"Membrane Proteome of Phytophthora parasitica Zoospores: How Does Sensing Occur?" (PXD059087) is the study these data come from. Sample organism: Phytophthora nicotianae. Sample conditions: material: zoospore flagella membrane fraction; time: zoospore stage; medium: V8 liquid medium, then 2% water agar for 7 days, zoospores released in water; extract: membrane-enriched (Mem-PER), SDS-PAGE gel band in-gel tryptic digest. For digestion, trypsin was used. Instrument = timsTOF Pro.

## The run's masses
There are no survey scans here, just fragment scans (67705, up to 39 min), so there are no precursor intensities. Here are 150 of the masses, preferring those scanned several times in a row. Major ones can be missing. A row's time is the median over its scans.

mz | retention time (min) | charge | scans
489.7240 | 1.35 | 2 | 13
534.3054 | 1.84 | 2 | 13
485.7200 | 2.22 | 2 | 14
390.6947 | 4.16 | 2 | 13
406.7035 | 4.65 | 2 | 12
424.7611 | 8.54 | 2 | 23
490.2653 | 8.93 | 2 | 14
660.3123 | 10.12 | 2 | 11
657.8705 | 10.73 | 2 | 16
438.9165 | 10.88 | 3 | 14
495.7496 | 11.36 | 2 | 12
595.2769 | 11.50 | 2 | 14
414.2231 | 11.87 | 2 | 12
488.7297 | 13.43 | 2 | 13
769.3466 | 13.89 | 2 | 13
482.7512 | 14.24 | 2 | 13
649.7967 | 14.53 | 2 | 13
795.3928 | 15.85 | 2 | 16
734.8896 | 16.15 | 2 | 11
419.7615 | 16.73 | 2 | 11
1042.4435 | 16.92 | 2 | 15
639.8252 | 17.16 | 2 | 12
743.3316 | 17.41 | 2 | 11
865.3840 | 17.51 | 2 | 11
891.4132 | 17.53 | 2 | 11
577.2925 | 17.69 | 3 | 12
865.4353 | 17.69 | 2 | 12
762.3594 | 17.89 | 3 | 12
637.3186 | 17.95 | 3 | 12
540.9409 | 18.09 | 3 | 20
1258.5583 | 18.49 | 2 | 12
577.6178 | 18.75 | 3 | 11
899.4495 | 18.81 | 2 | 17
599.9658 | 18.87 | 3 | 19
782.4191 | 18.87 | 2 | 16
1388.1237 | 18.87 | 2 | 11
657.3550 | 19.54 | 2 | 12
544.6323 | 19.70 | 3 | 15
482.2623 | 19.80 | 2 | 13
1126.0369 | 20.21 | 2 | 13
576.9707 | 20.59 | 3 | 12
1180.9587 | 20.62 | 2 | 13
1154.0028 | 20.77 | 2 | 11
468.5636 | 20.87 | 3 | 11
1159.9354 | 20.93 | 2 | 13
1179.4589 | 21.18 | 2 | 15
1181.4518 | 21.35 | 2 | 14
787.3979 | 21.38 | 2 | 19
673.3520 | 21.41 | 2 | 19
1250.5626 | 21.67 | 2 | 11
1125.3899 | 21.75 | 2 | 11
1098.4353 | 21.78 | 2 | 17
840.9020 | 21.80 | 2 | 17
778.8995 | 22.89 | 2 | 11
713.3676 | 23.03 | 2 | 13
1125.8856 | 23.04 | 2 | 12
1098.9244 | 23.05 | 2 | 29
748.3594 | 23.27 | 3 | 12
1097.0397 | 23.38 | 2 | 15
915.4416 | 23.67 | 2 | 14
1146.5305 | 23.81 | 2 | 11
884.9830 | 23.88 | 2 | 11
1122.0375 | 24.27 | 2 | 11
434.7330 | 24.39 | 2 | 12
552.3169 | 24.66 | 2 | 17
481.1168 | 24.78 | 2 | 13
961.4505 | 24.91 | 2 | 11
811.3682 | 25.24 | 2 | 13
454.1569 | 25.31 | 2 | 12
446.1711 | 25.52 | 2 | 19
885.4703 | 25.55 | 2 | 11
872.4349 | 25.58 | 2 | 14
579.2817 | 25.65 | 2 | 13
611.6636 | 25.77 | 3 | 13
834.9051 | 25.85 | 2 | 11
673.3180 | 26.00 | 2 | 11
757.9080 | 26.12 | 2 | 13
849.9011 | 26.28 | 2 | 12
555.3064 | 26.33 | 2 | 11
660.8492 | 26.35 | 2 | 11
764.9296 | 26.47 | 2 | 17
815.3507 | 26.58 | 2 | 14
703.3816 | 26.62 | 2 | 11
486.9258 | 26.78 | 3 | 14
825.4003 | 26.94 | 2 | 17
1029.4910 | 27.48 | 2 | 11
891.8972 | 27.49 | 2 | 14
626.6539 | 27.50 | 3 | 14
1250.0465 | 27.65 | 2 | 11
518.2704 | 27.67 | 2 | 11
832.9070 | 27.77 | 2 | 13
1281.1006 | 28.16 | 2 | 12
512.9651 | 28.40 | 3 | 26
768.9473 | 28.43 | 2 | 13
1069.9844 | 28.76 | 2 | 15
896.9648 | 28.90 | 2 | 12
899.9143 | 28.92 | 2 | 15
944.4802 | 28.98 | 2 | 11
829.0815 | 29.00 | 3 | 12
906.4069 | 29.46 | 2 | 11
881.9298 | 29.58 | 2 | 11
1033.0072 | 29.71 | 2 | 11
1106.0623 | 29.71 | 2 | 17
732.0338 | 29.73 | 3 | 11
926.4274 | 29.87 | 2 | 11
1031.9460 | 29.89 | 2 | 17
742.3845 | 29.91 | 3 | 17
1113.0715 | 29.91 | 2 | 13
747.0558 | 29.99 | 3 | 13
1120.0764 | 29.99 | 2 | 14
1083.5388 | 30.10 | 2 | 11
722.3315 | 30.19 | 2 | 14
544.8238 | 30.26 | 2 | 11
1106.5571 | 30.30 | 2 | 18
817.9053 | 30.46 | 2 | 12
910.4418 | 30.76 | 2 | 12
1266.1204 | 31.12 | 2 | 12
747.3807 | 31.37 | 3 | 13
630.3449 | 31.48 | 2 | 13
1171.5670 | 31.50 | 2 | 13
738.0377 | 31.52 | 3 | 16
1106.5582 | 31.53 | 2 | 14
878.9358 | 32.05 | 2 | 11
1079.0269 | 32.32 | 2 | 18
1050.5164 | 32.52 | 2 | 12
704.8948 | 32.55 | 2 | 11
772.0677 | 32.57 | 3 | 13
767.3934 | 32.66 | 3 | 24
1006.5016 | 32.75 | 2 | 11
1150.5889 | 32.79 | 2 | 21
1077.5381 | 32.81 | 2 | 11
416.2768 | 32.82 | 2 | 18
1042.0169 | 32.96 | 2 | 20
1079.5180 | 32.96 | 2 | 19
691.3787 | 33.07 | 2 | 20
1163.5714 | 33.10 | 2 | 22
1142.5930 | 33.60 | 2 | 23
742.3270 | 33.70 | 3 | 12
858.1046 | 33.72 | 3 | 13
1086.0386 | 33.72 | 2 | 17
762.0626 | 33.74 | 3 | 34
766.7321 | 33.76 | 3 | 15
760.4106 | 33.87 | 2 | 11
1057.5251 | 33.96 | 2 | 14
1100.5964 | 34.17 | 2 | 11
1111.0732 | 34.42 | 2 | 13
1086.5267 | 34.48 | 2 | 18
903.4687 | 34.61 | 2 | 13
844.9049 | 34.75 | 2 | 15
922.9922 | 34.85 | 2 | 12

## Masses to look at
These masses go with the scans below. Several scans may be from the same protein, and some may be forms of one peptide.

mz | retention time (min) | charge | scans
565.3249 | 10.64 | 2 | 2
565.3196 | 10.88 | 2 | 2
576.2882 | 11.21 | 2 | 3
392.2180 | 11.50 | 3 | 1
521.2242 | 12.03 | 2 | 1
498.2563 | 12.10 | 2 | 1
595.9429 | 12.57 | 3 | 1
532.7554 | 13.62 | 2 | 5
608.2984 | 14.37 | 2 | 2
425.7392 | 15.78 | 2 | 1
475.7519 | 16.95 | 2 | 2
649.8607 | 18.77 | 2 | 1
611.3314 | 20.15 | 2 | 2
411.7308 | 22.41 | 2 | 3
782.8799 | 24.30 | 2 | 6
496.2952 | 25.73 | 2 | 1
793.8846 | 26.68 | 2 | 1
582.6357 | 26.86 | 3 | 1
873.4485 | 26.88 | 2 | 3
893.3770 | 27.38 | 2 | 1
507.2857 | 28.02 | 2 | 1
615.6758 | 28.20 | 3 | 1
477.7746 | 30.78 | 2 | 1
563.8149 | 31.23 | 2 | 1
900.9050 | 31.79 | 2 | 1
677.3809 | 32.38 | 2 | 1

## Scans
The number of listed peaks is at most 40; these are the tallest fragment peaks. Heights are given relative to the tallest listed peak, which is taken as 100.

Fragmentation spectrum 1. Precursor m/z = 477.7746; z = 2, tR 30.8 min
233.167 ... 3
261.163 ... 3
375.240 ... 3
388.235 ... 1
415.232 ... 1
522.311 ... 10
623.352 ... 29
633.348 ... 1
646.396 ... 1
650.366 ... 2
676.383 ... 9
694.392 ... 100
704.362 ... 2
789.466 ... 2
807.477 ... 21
Peptide candidates:
- FLATFLSR (very high, 99%)
From: Mannitol 2-dehydrogenase (AM587_10015047, A0A0W8C9Y2)
Ions assigned:
ion	m/z
a2	233.167
b2	261.163
y3	375.240
b4-H2O	415.232
y4	522.311
y5	623.352
y6-H2O	676.383
y6	694.392
y7-H2O	789.466
y7	807.477

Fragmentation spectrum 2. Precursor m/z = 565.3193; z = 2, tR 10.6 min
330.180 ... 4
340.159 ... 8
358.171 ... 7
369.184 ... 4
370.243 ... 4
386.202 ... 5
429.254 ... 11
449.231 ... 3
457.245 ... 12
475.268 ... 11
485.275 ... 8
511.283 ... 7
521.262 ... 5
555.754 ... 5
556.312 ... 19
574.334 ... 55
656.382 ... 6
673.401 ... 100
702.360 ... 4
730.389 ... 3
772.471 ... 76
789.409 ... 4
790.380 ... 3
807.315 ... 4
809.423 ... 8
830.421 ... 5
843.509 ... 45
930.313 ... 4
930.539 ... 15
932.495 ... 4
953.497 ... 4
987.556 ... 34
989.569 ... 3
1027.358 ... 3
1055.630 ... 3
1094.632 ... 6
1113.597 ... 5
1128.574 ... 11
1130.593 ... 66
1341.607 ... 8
Peptide candidates:
- AAGSAVVVAQTR (very high, 99%)
From: Mannitol 2-dehydrogenase (AM587_10015047, A0A0W8C9Y2)
Ions assigned:
ion	m/z
a5	330.180
b5-H2O	340.159
b5	358.171
b6	457.245
y4	475.268
y10-H2O++	485.275
b7	556.312
y5	574.334
y6-NH3	656.382
y6	673.401
y7	772.471
y8	843.509
y9	930.539
y10	987.556

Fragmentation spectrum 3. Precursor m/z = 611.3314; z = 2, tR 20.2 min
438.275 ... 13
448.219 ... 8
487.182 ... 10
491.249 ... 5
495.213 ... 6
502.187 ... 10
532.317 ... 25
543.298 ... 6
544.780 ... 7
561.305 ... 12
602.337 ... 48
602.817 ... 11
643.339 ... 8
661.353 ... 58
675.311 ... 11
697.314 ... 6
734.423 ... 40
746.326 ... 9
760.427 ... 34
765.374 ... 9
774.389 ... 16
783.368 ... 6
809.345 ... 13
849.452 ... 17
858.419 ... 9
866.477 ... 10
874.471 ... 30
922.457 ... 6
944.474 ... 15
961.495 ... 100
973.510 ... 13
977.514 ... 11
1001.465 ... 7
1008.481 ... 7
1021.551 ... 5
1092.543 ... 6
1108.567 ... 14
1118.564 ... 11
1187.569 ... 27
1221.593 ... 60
Peptide candidates:
- LFSNVEANVTK (very high, 99%)
From: Mannitol 2-dehydrogenase (AM587_10015047, A0A0W8C9Y2)
Ions assigned:
ion	m/z
int FSNV	448.219
y5	532.317
b5-H2O	543.298
b5	561.305
parent-NH3++	602.817
y6-H2O	643.339
y6	661.353
y7	760.427
y8	874.471
y9-NH3	944.474
y9	961.495
y10	1108.567
Likely interfering peptide: NEQDPTLTFR, 2+, precursor 610.80. Ions: b4 487.182, y6 734.423, y7 849.452, y8 977.514

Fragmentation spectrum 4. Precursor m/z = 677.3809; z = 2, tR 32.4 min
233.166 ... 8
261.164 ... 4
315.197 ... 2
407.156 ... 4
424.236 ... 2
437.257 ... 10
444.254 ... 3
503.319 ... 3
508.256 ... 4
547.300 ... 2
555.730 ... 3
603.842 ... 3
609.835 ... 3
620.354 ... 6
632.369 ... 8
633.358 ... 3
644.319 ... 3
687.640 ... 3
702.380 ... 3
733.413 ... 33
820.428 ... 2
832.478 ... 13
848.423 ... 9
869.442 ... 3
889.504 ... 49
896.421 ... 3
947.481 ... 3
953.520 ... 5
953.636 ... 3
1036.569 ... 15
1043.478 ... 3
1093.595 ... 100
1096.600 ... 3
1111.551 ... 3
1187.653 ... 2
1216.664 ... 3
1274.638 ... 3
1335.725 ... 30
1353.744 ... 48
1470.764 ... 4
Peptide candidates:
- FIGFGVTESGIVK (very high, 99%)
From: Mannitol 2-dehydrogenase (AM587_10015047, A0A0W8C9Y2)
Ions assigned:
ion	m/z
a2	233.166
b2	261.164
y5	503.319
y11++	547.300
y12++	603.842
y6	632.369
y7	733.413
y8	832.478
y9	889.504
y10	1036.569
y11	1093.595
parent	1353.744

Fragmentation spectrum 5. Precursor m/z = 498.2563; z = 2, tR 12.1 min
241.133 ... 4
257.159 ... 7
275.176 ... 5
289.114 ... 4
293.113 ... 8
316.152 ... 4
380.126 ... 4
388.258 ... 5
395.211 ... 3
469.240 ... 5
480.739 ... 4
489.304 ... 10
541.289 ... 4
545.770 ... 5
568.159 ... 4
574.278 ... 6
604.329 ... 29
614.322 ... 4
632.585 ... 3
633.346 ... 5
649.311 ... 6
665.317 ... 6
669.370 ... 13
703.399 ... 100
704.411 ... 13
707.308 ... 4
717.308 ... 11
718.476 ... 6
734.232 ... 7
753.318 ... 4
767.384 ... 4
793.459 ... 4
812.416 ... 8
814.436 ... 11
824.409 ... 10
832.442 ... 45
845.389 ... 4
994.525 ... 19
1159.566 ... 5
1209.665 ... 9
Peptide candidates:
- YEVDTIQK (very high, 99%)
From: Mannitol 2-dehydrogenase (AM587_10015047, A0A0W8C9Y2)
Ions assigned:
ion	m/z
y2-H2O	257.159
y2	275.176
b2	293.113
int VDT	316.152
y3	388.258
y4	489.304
y5	604.329
y6	703.399
y7-H2O	814.436
y7	832.442

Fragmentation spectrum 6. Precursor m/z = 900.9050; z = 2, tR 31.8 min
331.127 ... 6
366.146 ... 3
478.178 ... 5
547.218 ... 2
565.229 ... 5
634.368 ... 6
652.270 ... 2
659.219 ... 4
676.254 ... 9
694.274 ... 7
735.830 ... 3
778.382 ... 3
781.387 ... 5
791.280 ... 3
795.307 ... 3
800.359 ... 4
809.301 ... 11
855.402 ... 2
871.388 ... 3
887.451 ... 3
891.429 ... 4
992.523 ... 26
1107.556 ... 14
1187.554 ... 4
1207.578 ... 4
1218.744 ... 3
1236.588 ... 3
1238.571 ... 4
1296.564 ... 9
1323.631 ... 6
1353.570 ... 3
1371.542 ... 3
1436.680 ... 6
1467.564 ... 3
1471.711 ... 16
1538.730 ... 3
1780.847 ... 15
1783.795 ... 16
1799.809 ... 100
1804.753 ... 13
Peptide candidates:
- NSEFSEDPNFGFSVPK (very high, 99%)
From: phosphoenolpyruvate carboxykinase (ATP) (AM587_10017155, W2N9N6)
Ions assigned:
ion	m/z
b3	331.127
b5-H2O	547.218
b5	565.229
y6	634.368
b6-H2O	676.254
b6	694.274
b7-H2O	791.280
b7	809.301
y9	992.523
y10	1107.556
y11	1236.588
y12	1323.631
b12	1371.542

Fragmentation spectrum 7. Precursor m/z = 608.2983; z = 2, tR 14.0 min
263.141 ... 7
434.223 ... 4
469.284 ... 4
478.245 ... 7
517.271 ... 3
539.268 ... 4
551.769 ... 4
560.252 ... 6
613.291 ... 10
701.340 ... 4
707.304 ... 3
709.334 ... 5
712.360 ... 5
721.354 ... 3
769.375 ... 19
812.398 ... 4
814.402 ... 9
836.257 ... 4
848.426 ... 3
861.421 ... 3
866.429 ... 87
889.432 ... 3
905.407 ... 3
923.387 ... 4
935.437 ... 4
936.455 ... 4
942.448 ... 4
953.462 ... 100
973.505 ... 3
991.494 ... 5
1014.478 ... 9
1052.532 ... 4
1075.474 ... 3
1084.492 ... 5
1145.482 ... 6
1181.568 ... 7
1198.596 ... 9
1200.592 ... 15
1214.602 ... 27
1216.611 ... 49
Peptide candidates:
- YVSPGVTDYSK (very high, 99%)
From: phosphoenolpyruvate carboxykinase (ATP) (AM587_10017155, W2N9N6)
Ions assigned:
ion	m/z
b2	263.141
y5	613.291
y6	712.360
y7	769.375
y8-H2O	848.426
y8	866.429
y9	953.462
y10	1052.532

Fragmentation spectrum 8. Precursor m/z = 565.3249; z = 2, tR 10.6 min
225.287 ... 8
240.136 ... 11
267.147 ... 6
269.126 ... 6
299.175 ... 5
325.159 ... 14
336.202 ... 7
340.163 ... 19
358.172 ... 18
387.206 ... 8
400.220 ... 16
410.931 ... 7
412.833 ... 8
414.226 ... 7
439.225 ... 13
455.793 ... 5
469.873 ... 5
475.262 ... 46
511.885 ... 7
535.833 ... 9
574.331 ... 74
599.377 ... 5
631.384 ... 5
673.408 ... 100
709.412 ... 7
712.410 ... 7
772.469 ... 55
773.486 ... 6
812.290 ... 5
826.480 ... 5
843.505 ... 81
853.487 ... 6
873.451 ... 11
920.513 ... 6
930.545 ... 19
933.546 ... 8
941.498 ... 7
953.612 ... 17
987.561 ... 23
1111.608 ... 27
The same precursor as scan 2 and at about the same time. The peaks in common include scan 2's b5, y4, y5, y7, y8, y9 and y10.
Peptide candidates:
- AAGSAVVVAQTR (very high, 99%)
From: Mannitol 2-dehydrogenase (AM587_10015047, A0A0W8C9Y2)
Ions assigned:
ion	m/z
b4-H2O	269.126
b5-H2O	340.163
b5	358.172
int VAQT	400.220
b6-H2O	439.225
y4	475.262
y5	574.331
y7	772.469
y8-NH3	826.480
y8	843.505
y9	930.545
y10	987.561

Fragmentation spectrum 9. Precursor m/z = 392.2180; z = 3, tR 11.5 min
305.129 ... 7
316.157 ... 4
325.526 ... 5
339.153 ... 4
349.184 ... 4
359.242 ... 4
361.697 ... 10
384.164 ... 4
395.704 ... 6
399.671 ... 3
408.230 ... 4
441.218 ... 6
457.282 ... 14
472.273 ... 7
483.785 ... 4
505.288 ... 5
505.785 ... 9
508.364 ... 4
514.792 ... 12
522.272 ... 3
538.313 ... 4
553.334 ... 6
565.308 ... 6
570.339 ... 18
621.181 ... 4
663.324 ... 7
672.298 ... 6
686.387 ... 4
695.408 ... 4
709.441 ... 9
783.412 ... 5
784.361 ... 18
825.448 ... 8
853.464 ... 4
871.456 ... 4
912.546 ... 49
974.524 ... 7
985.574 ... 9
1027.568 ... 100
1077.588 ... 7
Peptide candidates: unassigned

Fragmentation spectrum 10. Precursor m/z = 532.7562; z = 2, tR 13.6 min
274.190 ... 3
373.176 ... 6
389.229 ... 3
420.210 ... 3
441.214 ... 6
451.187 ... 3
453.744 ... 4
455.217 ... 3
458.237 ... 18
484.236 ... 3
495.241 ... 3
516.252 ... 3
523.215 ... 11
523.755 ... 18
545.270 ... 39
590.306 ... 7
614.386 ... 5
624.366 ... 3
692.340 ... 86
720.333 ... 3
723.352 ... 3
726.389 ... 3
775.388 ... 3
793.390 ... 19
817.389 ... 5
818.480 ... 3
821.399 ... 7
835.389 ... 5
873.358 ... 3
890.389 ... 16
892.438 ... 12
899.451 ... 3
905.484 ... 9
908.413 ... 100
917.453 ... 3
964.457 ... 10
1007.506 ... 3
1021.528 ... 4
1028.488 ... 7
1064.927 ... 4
Peptide candidates: no reliable match

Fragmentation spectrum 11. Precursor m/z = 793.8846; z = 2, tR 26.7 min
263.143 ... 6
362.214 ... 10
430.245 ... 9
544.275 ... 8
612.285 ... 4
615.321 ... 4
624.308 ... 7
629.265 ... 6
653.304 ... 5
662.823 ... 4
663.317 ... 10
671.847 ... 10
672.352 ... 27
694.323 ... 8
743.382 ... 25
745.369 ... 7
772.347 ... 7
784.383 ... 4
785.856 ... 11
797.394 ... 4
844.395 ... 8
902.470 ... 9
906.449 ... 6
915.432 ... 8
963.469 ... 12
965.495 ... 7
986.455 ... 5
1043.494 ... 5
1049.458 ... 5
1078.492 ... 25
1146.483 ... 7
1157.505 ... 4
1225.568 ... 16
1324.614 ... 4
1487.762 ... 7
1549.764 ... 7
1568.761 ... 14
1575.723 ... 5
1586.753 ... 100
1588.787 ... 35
Peptide candidates:
- VYVFDGYAGANPASR (very high, 99%)
From: phosphoenolpyruvate carboxykinase (ATP) (AM587_10017155, W2N9N6)
Ions assigned:
ion	m/z
b2	263.143
b3	362.214
y4	430.245
y6	615.321
b5	624.308
y13++	662.823
b6-H2O	663.317
y7	672.352
y8	743.382
b7	844.395
y9	906.449
b8	915.432
y10	963.469
b10	1043.494
y11	1078.492
y12	1225.568
y13	1324.614

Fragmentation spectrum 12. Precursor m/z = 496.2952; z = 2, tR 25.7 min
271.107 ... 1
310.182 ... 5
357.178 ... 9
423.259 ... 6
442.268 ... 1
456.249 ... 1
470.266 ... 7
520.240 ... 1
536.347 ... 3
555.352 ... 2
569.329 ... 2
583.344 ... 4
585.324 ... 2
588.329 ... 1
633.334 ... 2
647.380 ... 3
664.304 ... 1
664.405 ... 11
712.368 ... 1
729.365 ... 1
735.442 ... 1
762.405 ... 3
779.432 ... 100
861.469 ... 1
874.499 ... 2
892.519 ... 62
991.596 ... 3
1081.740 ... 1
Peptide candidates:
- VLDQLIYK (very high, 99%)
From: Mannitol 2-dehydrogenase (AM587_10015047, A0A0W8C9Y2)
Ions assigned:
ion	m/z
y2	310.182
int LDQ	357.178
y3	423.259
b4	456.249
int LDQL	470.266
y4	536.347
b5	569.329
y5-NH3	647.380
y5	664.405
y6-NH3	762.405
y6	779.432
y7-H2O	874.499
y7	892.519

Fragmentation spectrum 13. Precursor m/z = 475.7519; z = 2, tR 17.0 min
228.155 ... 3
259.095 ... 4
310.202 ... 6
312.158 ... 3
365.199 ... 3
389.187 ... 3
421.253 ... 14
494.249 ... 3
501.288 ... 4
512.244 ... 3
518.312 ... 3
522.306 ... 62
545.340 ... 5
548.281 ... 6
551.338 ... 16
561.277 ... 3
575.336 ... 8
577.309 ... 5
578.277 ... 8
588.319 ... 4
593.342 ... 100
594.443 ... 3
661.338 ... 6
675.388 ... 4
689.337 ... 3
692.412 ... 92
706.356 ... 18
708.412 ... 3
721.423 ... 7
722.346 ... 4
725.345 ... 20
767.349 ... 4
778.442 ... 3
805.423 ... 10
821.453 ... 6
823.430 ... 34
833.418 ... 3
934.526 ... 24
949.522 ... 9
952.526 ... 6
Peptide candidates:
- EEVATFVR (very high, 99%)
From: Mannitol 2-dehydrogenase (AM587_10015047, A0A0W8C9Y2)
Ions assigned:
ion	m/z
b2	259.095
y3	421.253
y4	522.306
y5-H2O	575.336
y5	593.342
y6-NH3	675.388
y6	692.412
y7	821.453

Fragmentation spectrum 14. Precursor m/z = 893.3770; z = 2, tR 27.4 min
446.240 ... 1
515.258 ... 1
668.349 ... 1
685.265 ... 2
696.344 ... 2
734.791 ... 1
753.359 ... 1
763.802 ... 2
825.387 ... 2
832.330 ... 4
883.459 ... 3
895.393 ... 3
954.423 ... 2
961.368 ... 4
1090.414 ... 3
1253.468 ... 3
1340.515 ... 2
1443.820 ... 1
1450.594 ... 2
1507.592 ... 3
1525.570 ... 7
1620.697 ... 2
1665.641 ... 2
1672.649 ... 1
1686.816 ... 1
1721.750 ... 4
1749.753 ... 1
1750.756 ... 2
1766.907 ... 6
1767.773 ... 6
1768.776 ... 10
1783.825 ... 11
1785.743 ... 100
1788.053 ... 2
Peptide candidates:
- LFGQSYEEFM[Oxidation]DKEM[Oxidation] (very high, 99%)
From: Mannitol 2-dehydrogenase (AM587_10015047, A0A0W8C9Y2)
Ions assigned:
ion	m/z
b4	446.240
b5-H2O	515.258
a6	668.349
y5	685.265
b6	696.344
y11++	734.791
b7	825.387
y6	832.330
b8	954.423
y7	961.368
y8	1090.414
y9	1253.468
y10	1340.515
y12-H2O	1507.592
y12	1525.570
b13	1620.697
y13	1672.649
parent	1785.743

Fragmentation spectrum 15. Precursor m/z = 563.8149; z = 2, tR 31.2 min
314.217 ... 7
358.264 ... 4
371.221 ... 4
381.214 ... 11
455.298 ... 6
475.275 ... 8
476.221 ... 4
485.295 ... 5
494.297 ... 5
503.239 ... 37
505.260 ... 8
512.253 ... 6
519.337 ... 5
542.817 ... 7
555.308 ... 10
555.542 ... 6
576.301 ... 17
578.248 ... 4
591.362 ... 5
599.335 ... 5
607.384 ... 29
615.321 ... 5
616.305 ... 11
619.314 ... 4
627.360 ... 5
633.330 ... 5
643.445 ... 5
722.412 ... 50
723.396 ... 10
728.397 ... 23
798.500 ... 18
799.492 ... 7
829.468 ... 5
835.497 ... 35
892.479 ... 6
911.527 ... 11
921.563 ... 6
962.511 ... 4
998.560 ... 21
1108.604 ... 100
Peptide candidates:
- QYLDLLYAK (very high, 99%)
From: Mannitol 2-dehydrogenase (AM587_10015047, A0A0W8C9Y2)
Ions assigned:
ion	m/z
y3	381.214
y4	494.297
y5	607.384
b5-H2O	615.321
b5-NH3	616.305
b5	633.330
y6	722.412
b6-H2O	728.397
y7	835.497
b8-H2O	962.511
y8	998.560

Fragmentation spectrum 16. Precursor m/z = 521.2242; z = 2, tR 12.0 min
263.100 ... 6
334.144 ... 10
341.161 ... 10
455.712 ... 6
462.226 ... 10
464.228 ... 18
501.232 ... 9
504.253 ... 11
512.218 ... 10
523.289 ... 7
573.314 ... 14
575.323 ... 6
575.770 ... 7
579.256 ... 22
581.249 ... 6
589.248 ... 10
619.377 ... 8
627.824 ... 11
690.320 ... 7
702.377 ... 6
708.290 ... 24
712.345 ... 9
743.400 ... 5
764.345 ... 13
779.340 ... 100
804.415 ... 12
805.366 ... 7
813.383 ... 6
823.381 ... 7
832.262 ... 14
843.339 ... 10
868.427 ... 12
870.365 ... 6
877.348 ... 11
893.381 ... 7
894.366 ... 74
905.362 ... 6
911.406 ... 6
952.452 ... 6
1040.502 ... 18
Peptide candidates:
- FDAEDGTMR (very high, 99%)
From: Uncharacterized protein (L915_03558, W2HF53)
Ions assigned:
ion	m/z
b2	263.100
b3	334.144
y4	464.228
parent-H2O++	512.218
y5	579.256
y6	708.290
y7	779.340
y8-NH3	877.348
y8	894.366

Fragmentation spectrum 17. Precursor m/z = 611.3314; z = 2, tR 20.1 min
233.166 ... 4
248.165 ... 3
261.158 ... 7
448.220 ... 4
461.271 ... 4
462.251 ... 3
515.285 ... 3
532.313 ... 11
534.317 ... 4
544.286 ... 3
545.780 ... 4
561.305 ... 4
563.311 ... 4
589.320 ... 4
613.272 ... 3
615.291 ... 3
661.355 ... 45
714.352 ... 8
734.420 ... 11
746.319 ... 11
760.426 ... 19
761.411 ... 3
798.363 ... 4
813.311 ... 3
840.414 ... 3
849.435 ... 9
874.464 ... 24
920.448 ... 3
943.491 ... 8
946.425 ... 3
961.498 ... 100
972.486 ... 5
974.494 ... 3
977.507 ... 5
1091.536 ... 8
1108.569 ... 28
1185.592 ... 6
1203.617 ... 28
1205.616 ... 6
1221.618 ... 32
The same precursor as scan 3 and at about the same time. Recurring here: scan 3's b5, y5, y6, y7, y8, y9 and y10.
Peptide candidates:
- LFSNVEANVTK (very high, 99%)
From: Mannitol 2-dehydrogenase (AM587_10015047, A0A0W8C9Y2)
Ions assigned:
ion	m/z
a2	233.166
y2	248.165
b2	261.158
int FSNV	448.220
y4	461.271
y5-NH3	515.285
y5	532.313
b5-NH3	544.286
y10-H2O++	545.780
b5	561.305
y6	661.355
y7	760.426
y8	874.464
y9-H2O	943.491
y9	961.498
b9	974.494
y10-NH3	1091.536
y10	1108.569

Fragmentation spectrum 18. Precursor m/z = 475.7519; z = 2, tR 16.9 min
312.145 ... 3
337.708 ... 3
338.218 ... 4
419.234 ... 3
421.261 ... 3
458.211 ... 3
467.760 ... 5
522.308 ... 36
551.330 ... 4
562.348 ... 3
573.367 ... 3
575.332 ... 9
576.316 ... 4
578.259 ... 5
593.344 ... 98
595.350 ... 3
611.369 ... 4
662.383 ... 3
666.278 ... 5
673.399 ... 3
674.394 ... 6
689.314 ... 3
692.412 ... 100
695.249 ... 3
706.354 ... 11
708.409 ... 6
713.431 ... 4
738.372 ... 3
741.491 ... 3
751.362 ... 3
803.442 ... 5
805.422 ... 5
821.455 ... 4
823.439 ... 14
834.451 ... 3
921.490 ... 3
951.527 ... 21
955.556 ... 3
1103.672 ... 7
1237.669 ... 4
The same precursor as scan 13 and at about the same time. Recurring here: that scan's y3, y4, y5, y6 and y7.
Peptide candidates:
- EEVATFVR (very high, 99%)
From: Mannitol 2-dehydrogenase (AM587_10015047, A0A0W8C9Y2)
Ions assigned:
ion	m/z
y6-H2O++	337.708
int VATF	419.234
y3	421.261
y4	522.308
y5-H2O	575.332
y5-NH3	576.316
y5	593.344
y6	692.412
y7-H2O	803.442
y7	821.455

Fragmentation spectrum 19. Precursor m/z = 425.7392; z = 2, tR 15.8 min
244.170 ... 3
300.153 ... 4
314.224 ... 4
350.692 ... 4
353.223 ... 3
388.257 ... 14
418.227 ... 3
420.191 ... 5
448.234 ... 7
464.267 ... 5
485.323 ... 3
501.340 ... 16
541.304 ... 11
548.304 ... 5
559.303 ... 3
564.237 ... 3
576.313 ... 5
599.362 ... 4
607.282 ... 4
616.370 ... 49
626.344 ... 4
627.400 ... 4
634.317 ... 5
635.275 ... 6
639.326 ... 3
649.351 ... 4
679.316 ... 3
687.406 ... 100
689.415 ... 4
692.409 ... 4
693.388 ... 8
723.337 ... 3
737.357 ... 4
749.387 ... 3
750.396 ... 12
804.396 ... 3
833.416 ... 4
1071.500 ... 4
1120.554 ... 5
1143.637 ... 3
Peptide candidates:
- YADLLQK (very high, 99%)
From: phosphoenolpyruvate carboxykinase (ATP) (AM587_10017155, W2N9N6)
Ions assigned:
ion	m/z
y3	388.257
y4	501.340
y5	616.370
y6	687.406

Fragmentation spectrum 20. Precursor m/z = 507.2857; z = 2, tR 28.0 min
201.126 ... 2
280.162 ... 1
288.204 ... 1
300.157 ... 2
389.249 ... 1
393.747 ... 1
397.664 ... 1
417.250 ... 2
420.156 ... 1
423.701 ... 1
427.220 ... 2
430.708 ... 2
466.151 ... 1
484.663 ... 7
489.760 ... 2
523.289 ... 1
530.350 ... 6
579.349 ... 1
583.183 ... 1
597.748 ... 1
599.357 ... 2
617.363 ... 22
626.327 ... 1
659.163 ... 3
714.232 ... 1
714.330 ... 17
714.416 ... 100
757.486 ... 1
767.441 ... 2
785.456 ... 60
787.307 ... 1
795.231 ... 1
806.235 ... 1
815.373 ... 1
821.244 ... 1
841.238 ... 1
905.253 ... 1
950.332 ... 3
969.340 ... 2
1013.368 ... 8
Peptide candidates:
- DIAPSLELR (very high, 99%)
From: Mannitol 2-dehydrogenase (AM587_10015047, A0A0W8C9Y2)
Ions assigned:
ion	m/z
a2	201.126
y2	288.204
b3	300.157
y3	417.250
int PSLE	427.220
y5-H2O	599.357
y5	617.363
y6	714.416
y7-H2O	767.441
y7	785.456

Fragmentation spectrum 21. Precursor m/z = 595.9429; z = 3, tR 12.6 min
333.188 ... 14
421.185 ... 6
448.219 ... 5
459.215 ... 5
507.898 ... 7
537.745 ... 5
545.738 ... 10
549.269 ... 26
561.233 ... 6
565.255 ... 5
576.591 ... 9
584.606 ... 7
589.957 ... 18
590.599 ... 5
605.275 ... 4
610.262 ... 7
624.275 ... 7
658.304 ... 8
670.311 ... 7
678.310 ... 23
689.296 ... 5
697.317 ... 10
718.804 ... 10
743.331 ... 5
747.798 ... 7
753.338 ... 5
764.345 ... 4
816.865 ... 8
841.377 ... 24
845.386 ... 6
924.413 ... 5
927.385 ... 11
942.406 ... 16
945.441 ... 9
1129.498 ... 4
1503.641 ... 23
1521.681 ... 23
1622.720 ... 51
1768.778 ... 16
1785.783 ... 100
Peptide candidates:
- YTQQHWTYETDTGR (high, 90%)
From: Uncharacterized protein (L915_03558, W2HF53)
Ions assigned:
ion	m/z
y3	333.188
y7++	421.185
y4	448.219
y12+++	507.898
b8-H2O++	545.738
y5	549.269
b9-H2O++	610.262
y10-H2O++	624.275
b5	658.304
y6	678.310
y11++	697.317
b11-NH3++	718.804
y7	841.377
y8-H2O	924.413
y8	942.406
b7	945.441
y12-H2O	1503.641
y12	1521.681
y13	1622.720

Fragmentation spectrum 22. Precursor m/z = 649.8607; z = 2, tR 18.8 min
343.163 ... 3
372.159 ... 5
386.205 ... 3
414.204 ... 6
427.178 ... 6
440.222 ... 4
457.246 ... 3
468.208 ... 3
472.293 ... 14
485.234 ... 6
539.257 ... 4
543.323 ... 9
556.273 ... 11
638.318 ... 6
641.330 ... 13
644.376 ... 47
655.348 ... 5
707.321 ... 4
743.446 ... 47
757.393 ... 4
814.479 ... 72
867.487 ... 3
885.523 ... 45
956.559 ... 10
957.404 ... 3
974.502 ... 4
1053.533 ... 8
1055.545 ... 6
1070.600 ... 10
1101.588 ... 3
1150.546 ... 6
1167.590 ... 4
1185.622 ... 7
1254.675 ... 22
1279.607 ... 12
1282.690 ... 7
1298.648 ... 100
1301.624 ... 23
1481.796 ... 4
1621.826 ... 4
Peptide candidates:
- IDNAAAVTAPISR (very high, 99%)
From: Activator of 90 kDa heat shock protein ATPase 1 (AM587_10014662, W2HNU3)
Ions assigned:
ion	m/z
b3	343.163
a4	386.205
b4	414.204
a5	457.246
b5-NH3	468.208
y4	472.293
b5	485.234
b6-NH3	539.257
y5	543.323
b6	556.273
b7-NH3	638.318
y6	644.376
b7	655.348
y7	743.446
y8	814.479
y9	885.523
y10	956.559
y11	1070.600
y12-H2O	1167.590
y12	1185.622

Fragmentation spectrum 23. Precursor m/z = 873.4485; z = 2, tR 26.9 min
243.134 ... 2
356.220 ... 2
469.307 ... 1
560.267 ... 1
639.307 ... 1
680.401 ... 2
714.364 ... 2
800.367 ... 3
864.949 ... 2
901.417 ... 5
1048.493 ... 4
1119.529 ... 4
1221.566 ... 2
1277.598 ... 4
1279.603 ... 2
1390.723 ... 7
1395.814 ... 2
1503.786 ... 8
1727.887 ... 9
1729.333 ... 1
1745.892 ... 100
Peptide candidates:
- IEILGTAFTSQHSDAR (high, 90%)
From: Mannitol 2-dehydrogenase (AM587_10015047, A0A0W8C9Y2)
Ions assigned:
ion	m/z
b2	243.134
b3	356.220
b4	469.307
y10++	560.267
y12++	639.307
b7-H2O	680.401
y7	800.367
parent-NH3++	864.949
y8	901.417
y9	1048.493
y10	1119.529
y12	1277.598
y14	1503.786
parent	1745.892

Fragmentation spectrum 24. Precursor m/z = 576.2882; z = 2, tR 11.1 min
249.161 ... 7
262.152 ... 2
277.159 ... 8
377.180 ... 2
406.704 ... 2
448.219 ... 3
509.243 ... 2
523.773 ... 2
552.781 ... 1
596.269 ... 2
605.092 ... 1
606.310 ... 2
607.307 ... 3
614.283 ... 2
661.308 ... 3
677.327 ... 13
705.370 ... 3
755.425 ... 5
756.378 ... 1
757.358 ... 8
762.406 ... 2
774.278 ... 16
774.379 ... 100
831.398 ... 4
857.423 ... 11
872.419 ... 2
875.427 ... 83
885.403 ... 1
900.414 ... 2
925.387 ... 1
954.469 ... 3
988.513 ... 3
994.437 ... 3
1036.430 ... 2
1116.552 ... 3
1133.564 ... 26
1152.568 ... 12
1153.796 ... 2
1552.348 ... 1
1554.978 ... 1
Peptide candidates:
- YLTPTQADSR (very high, 99%)
From: Mannitol 2-dehydrogenase (AM587_10015047, A0A0W8C9Y2)
Ions assigned:
ion	m/z
a2	249.161
y2	262.152
b2	277.159
y3	377.180
y4	448.219
y6	677.327
y7-NH3	757.358
y7	774.379
y8-H2O	857.423
b8-H2O	872.419
y8	875.427
y9	988.513

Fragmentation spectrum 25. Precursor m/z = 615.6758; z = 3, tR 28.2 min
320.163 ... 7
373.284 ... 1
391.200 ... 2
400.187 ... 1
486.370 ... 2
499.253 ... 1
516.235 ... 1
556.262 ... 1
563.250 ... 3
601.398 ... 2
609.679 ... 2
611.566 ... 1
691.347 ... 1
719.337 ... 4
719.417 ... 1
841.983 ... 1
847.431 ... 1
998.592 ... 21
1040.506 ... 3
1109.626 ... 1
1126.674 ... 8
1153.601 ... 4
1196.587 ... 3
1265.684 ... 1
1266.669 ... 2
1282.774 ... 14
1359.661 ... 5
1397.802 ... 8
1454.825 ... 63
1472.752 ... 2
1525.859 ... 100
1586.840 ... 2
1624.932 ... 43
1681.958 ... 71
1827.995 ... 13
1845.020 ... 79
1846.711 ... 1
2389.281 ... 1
Peptide candidates:
- YGVAGDGVKPSNVDILIK (very high, 99%)
From: Mannitol 2-dehydrogenase (AM587_10015047, A0A0W8C9Y2)
Ions assigned:
ion	m/z
b3	320.163
y3	373.284
b4	391.200
y4	486.370
b6	563.250
y5	601.398
parent-H2O+++	609.679
a8	691.347
b8	719.337
b9	847.431
y9	998.592
y10	1126.674
y12	1282.774
b14	1359.661
y13	1397.802
y14	1454.825
b15	1472.752
y15	1525.859
y16	1624.932
y17	1681.958
parent	1845.020

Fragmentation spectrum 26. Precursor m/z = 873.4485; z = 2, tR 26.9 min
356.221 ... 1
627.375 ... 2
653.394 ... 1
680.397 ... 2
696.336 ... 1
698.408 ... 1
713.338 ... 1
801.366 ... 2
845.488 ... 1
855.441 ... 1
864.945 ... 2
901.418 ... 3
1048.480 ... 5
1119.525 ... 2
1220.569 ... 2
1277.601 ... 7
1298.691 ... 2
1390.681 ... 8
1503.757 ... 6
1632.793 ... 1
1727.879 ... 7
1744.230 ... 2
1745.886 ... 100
The same precursor as scan 23 and at about the same time. The peaks in common include scan 23's b3, y8, y9, y10, y12 and y14.
Peptide candidates:
- IEILGTAFTSQHSDAR (very high, 99%)
From: Mannitol 2-dehydrogenase (AM587_10015047, A0A0W8C9Y2)
Ions assigned:
ion	m/z
b3	356.221
b6	627.375
b7-H2O	680.397
b7	698.408
y6	713.338
b8	845.488
parent-NH3++	864.945
y8	901.418
y9	1048.480
y10	1119.525
y11	1220.569
y12	1277.601
b12	1298.691
y13	1390.681
y14	1503.757
y15	1632.793
parent	1745.886

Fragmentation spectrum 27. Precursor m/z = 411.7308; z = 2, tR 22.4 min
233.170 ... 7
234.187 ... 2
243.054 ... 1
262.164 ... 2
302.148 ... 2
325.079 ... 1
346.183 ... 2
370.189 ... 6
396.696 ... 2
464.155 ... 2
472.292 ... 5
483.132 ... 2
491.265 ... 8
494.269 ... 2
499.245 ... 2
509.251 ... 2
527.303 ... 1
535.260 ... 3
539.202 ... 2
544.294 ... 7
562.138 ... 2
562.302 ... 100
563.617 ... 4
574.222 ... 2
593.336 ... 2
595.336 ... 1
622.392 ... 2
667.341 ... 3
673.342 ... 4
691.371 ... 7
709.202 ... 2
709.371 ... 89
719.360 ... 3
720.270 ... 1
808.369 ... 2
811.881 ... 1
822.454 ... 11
Peptide candidates:
- LFATGWK (moderate, 75%)
From: Mannitol 2-dehydrogenase (AM587_10015047, A0A0W8C9Y2), if the peptide is right
Ions assigned:
ion	m/z
y6-H2O++	346.183
y4	491.265
y5-H2O	544.294
y5	562.302
y6	709.371
parent	822.454

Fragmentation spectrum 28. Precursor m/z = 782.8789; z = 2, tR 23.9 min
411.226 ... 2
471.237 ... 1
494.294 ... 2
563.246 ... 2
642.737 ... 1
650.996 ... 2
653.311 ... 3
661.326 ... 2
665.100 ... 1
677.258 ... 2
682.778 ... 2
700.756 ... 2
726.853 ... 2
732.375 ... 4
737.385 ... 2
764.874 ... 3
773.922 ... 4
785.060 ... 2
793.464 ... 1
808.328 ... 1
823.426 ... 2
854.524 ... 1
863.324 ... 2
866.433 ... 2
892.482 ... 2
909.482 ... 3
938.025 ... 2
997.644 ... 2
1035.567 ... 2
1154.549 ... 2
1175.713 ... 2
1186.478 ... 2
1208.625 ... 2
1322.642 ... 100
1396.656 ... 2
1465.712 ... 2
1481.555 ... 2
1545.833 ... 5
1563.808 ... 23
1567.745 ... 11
Peptide candidates:
- LEPATDDAYEVVSR (low, 60%)
From: PABS domain-containing protein (L917_17352, W2KBL0), if the peptide is right
Ions assigned:
ion	m/z
b4	411.226
y12-NH3++	653.311
y7	823.426
y10	1154.549
y12	1322.642

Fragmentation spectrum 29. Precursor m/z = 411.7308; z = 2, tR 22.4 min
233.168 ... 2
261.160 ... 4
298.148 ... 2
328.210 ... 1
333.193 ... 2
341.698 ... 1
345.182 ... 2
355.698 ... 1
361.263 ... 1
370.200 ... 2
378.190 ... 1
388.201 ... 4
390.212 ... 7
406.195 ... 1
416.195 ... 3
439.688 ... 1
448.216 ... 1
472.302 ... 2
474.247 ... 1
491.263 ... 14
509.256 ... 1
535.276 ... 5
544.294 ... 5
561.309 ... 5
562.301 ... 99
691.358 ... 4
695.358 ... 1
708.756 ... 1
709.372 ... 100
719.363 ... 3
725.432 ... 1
Peptide candidates:
- LFATGWK (very high, 99%)
From: Mannitol 2-dehydrogenase (AM587_10015047, A0A0W8C9Y2)
Ions assigned:
ion	m/z
a2	233.168
b2	261.160
y2	333.193
y3	390.212
int ATGW	416.195
y4	491.263
y5-H2O	544.294
y5	562.301
y6-H2O	691.358
y6	709.372

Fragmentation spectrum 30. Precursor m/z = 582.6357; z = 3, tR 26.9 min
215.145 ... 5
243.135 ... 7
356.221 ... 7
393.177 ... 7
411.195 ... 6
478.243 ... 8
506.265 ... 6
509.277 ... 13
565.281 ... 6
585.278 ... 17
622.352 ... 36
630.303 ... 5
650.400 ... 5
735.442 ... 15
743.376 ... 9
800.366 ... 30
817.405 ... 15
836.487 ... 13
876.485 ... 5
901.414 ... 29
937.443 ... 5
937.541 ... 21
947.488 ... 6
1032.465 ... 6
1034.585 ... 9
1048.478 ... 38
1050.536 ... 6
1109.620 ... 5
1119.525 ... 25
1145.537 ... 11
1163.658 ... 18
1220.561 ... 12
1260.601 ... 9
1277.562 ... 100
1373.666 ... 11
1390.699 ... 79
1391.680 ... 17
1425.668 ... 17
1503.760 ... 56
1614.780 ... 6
Same neutral mass as scan 23, in a different charge state and at about the same time. Recurring here: scan 23's b2, b3, y7, y8, y9, y10 and y14.
Peptide candidates:
- IEILGTAFTSQHSDAR (very high, 99%)
From: Mannitol 2-dehydrogenase (AM587_10015047, A0A0W8C9Y2)
Ions assigned:
ion	m/z
b2	243.135
b3	356.221
y5	585.278
y12-H2O++	630.303
y14-H2O++	743.376
y7	800.366
y8	901.414
y9	1048.478
y10	1119.525
y11	1220.561
y12	1277.562
y13-NH3	1373.666
y14	1503.760
y15-H2O	1614.780

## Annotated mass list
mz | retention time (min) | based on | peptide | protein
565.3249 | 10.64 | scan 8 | AAGSAVVVAQTR | Mannitol 2-dehydrogenase (A0A0W8C9Y2)
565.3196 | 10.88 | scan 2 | AAGSAVVVAQTR | Mannitol 2-dehydrogenase (A0A0W8C9Y2)
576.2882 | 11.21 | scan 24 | YLTPTQADSR | Mannitol 2-dehydrogenase (A0A0W8C9Y2)
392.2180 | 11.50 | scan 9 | unknown | -
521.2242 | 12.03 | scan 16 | FDAEDGTMR | Uncharacterized protein (W2HF53)
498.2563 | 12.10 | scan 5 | YEVDTIQK | Mannitol 2-dehydrogenase (A0A0W8C9Y2)
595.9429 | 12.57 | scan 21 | YTQQHWTYETDTGR | Uncharacterized protein (W2HF53)
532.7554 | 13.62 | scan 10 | unknown | -
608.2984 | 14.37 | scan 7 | YVSPGVTDYSK | phosphoenolpyruvate carboxykinase (ATP) (W2N9N6)
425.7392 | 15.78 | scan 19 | YADLLQK | phosphoenolpyruvate carboxykinase (ATP) (W2N9N6)
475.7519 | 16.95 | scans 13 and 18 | EEVATFVR | Mannitol 2-dehydrogenase (A0A0W8C9Y2)
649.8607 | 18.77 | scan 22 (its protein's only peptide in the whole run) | IDNAAAVTAPISR | Activator of 90 kDa heat shock protein ATPase 1 (W2HNU3) (rests on one peptide)
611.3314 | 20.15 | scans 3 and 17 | LFSNVEANVTK | Mannitol 2-dehydrogenase (A0A0W8C9Y2)
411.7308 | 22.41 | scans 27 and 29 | LFATGWK | Mannitol 2-dehydrogenase (A0A0W8C9Y2)
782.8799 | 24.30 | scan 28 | LEPATDDAYEVVSR (uncertain) | PABS domain-containing protein (W2KBL0), if the peptide is right
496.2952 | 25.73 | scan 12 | VLDQLIYK | Mannitol 2-dehydrogenase (A0A0W8C9Y2)
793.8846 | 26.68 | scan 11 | VYVFDGYAGANPASR | phosphoenolpyruvate carboxykinase (ATP) (W2N9N6)
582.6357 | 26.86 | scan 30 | IEILGTAFTSQHSDAR | Mannitol 2-dehydrogenase (A0A0W8C9Y2)
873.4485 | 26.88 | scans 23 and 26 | IEILGTAFTSQHSDAR | Mannitol 2-dehydrogenase (A0A0W8C9Y2)
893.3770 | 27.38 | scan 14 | LFGQSYEEFM[Oxidation]DKEM[Oxidation] | Mannitol 2-dehydrogenase (A0A0W8C9Y2)
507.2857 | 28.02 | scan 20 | DIAPSLELR | Mannitol 2-dehydrogenase (A0A0W8C9Y2)
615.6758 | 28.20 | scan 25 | YGVAGDGVKPSNVDILIK | Mannitol 2-dehydrogenase (A0A0W8C9Y2)
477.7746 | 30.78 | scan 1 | FLATFLSR | Mannitol 2-dehydrogenase (A0A0W8C9Y2)
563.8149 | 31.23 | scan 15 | QYLDLLYAK | Mannitol 2-dehydrogenase (A0A0W8C9Y2)
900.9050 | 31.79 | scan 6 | NSEFSEDPNFGFSVPK | phosphoenolpyruvate carboxykinase (ATP) (W2N9N6)
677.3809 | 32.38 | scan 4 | FIGFGVTESGIVK | Mannitol 2-dehydrogenase (A0A0W8C9Y2)

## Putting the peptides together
- Scans 1, 2, 3, 4, 5, 8, 12, 13, 14, 15, 17, 18, 20, 23, 24, 25, 26, 29 and 30: 14 peptides of Mannitol 2-dehydrogenase (AM587_10015047, A0A0W8C9Y2). These scans cover residues 35-46, 61-68, 106-118, 285-302, 344-354, 374-383, 539-546, 815-832, 842-849, 888-911, 930-936 and 949-962 of its 962 residues. Scan 27 may belong here too.
- Scans 6, 7, 11 and 19: 4 peptides of phosphoenolpyruvate carboxykinase (ATP) (AM587_10017155, W2N9N6). These scans cover residues 143-157, 447-453, 499-514 and 554-564 of its 569 residues.
- Scans 16 and 21: 2 peptides of Uncharacterized protein (L915_03558, W2HF53). These scans cover residues 556-569 and 607-615 of its 682 residues.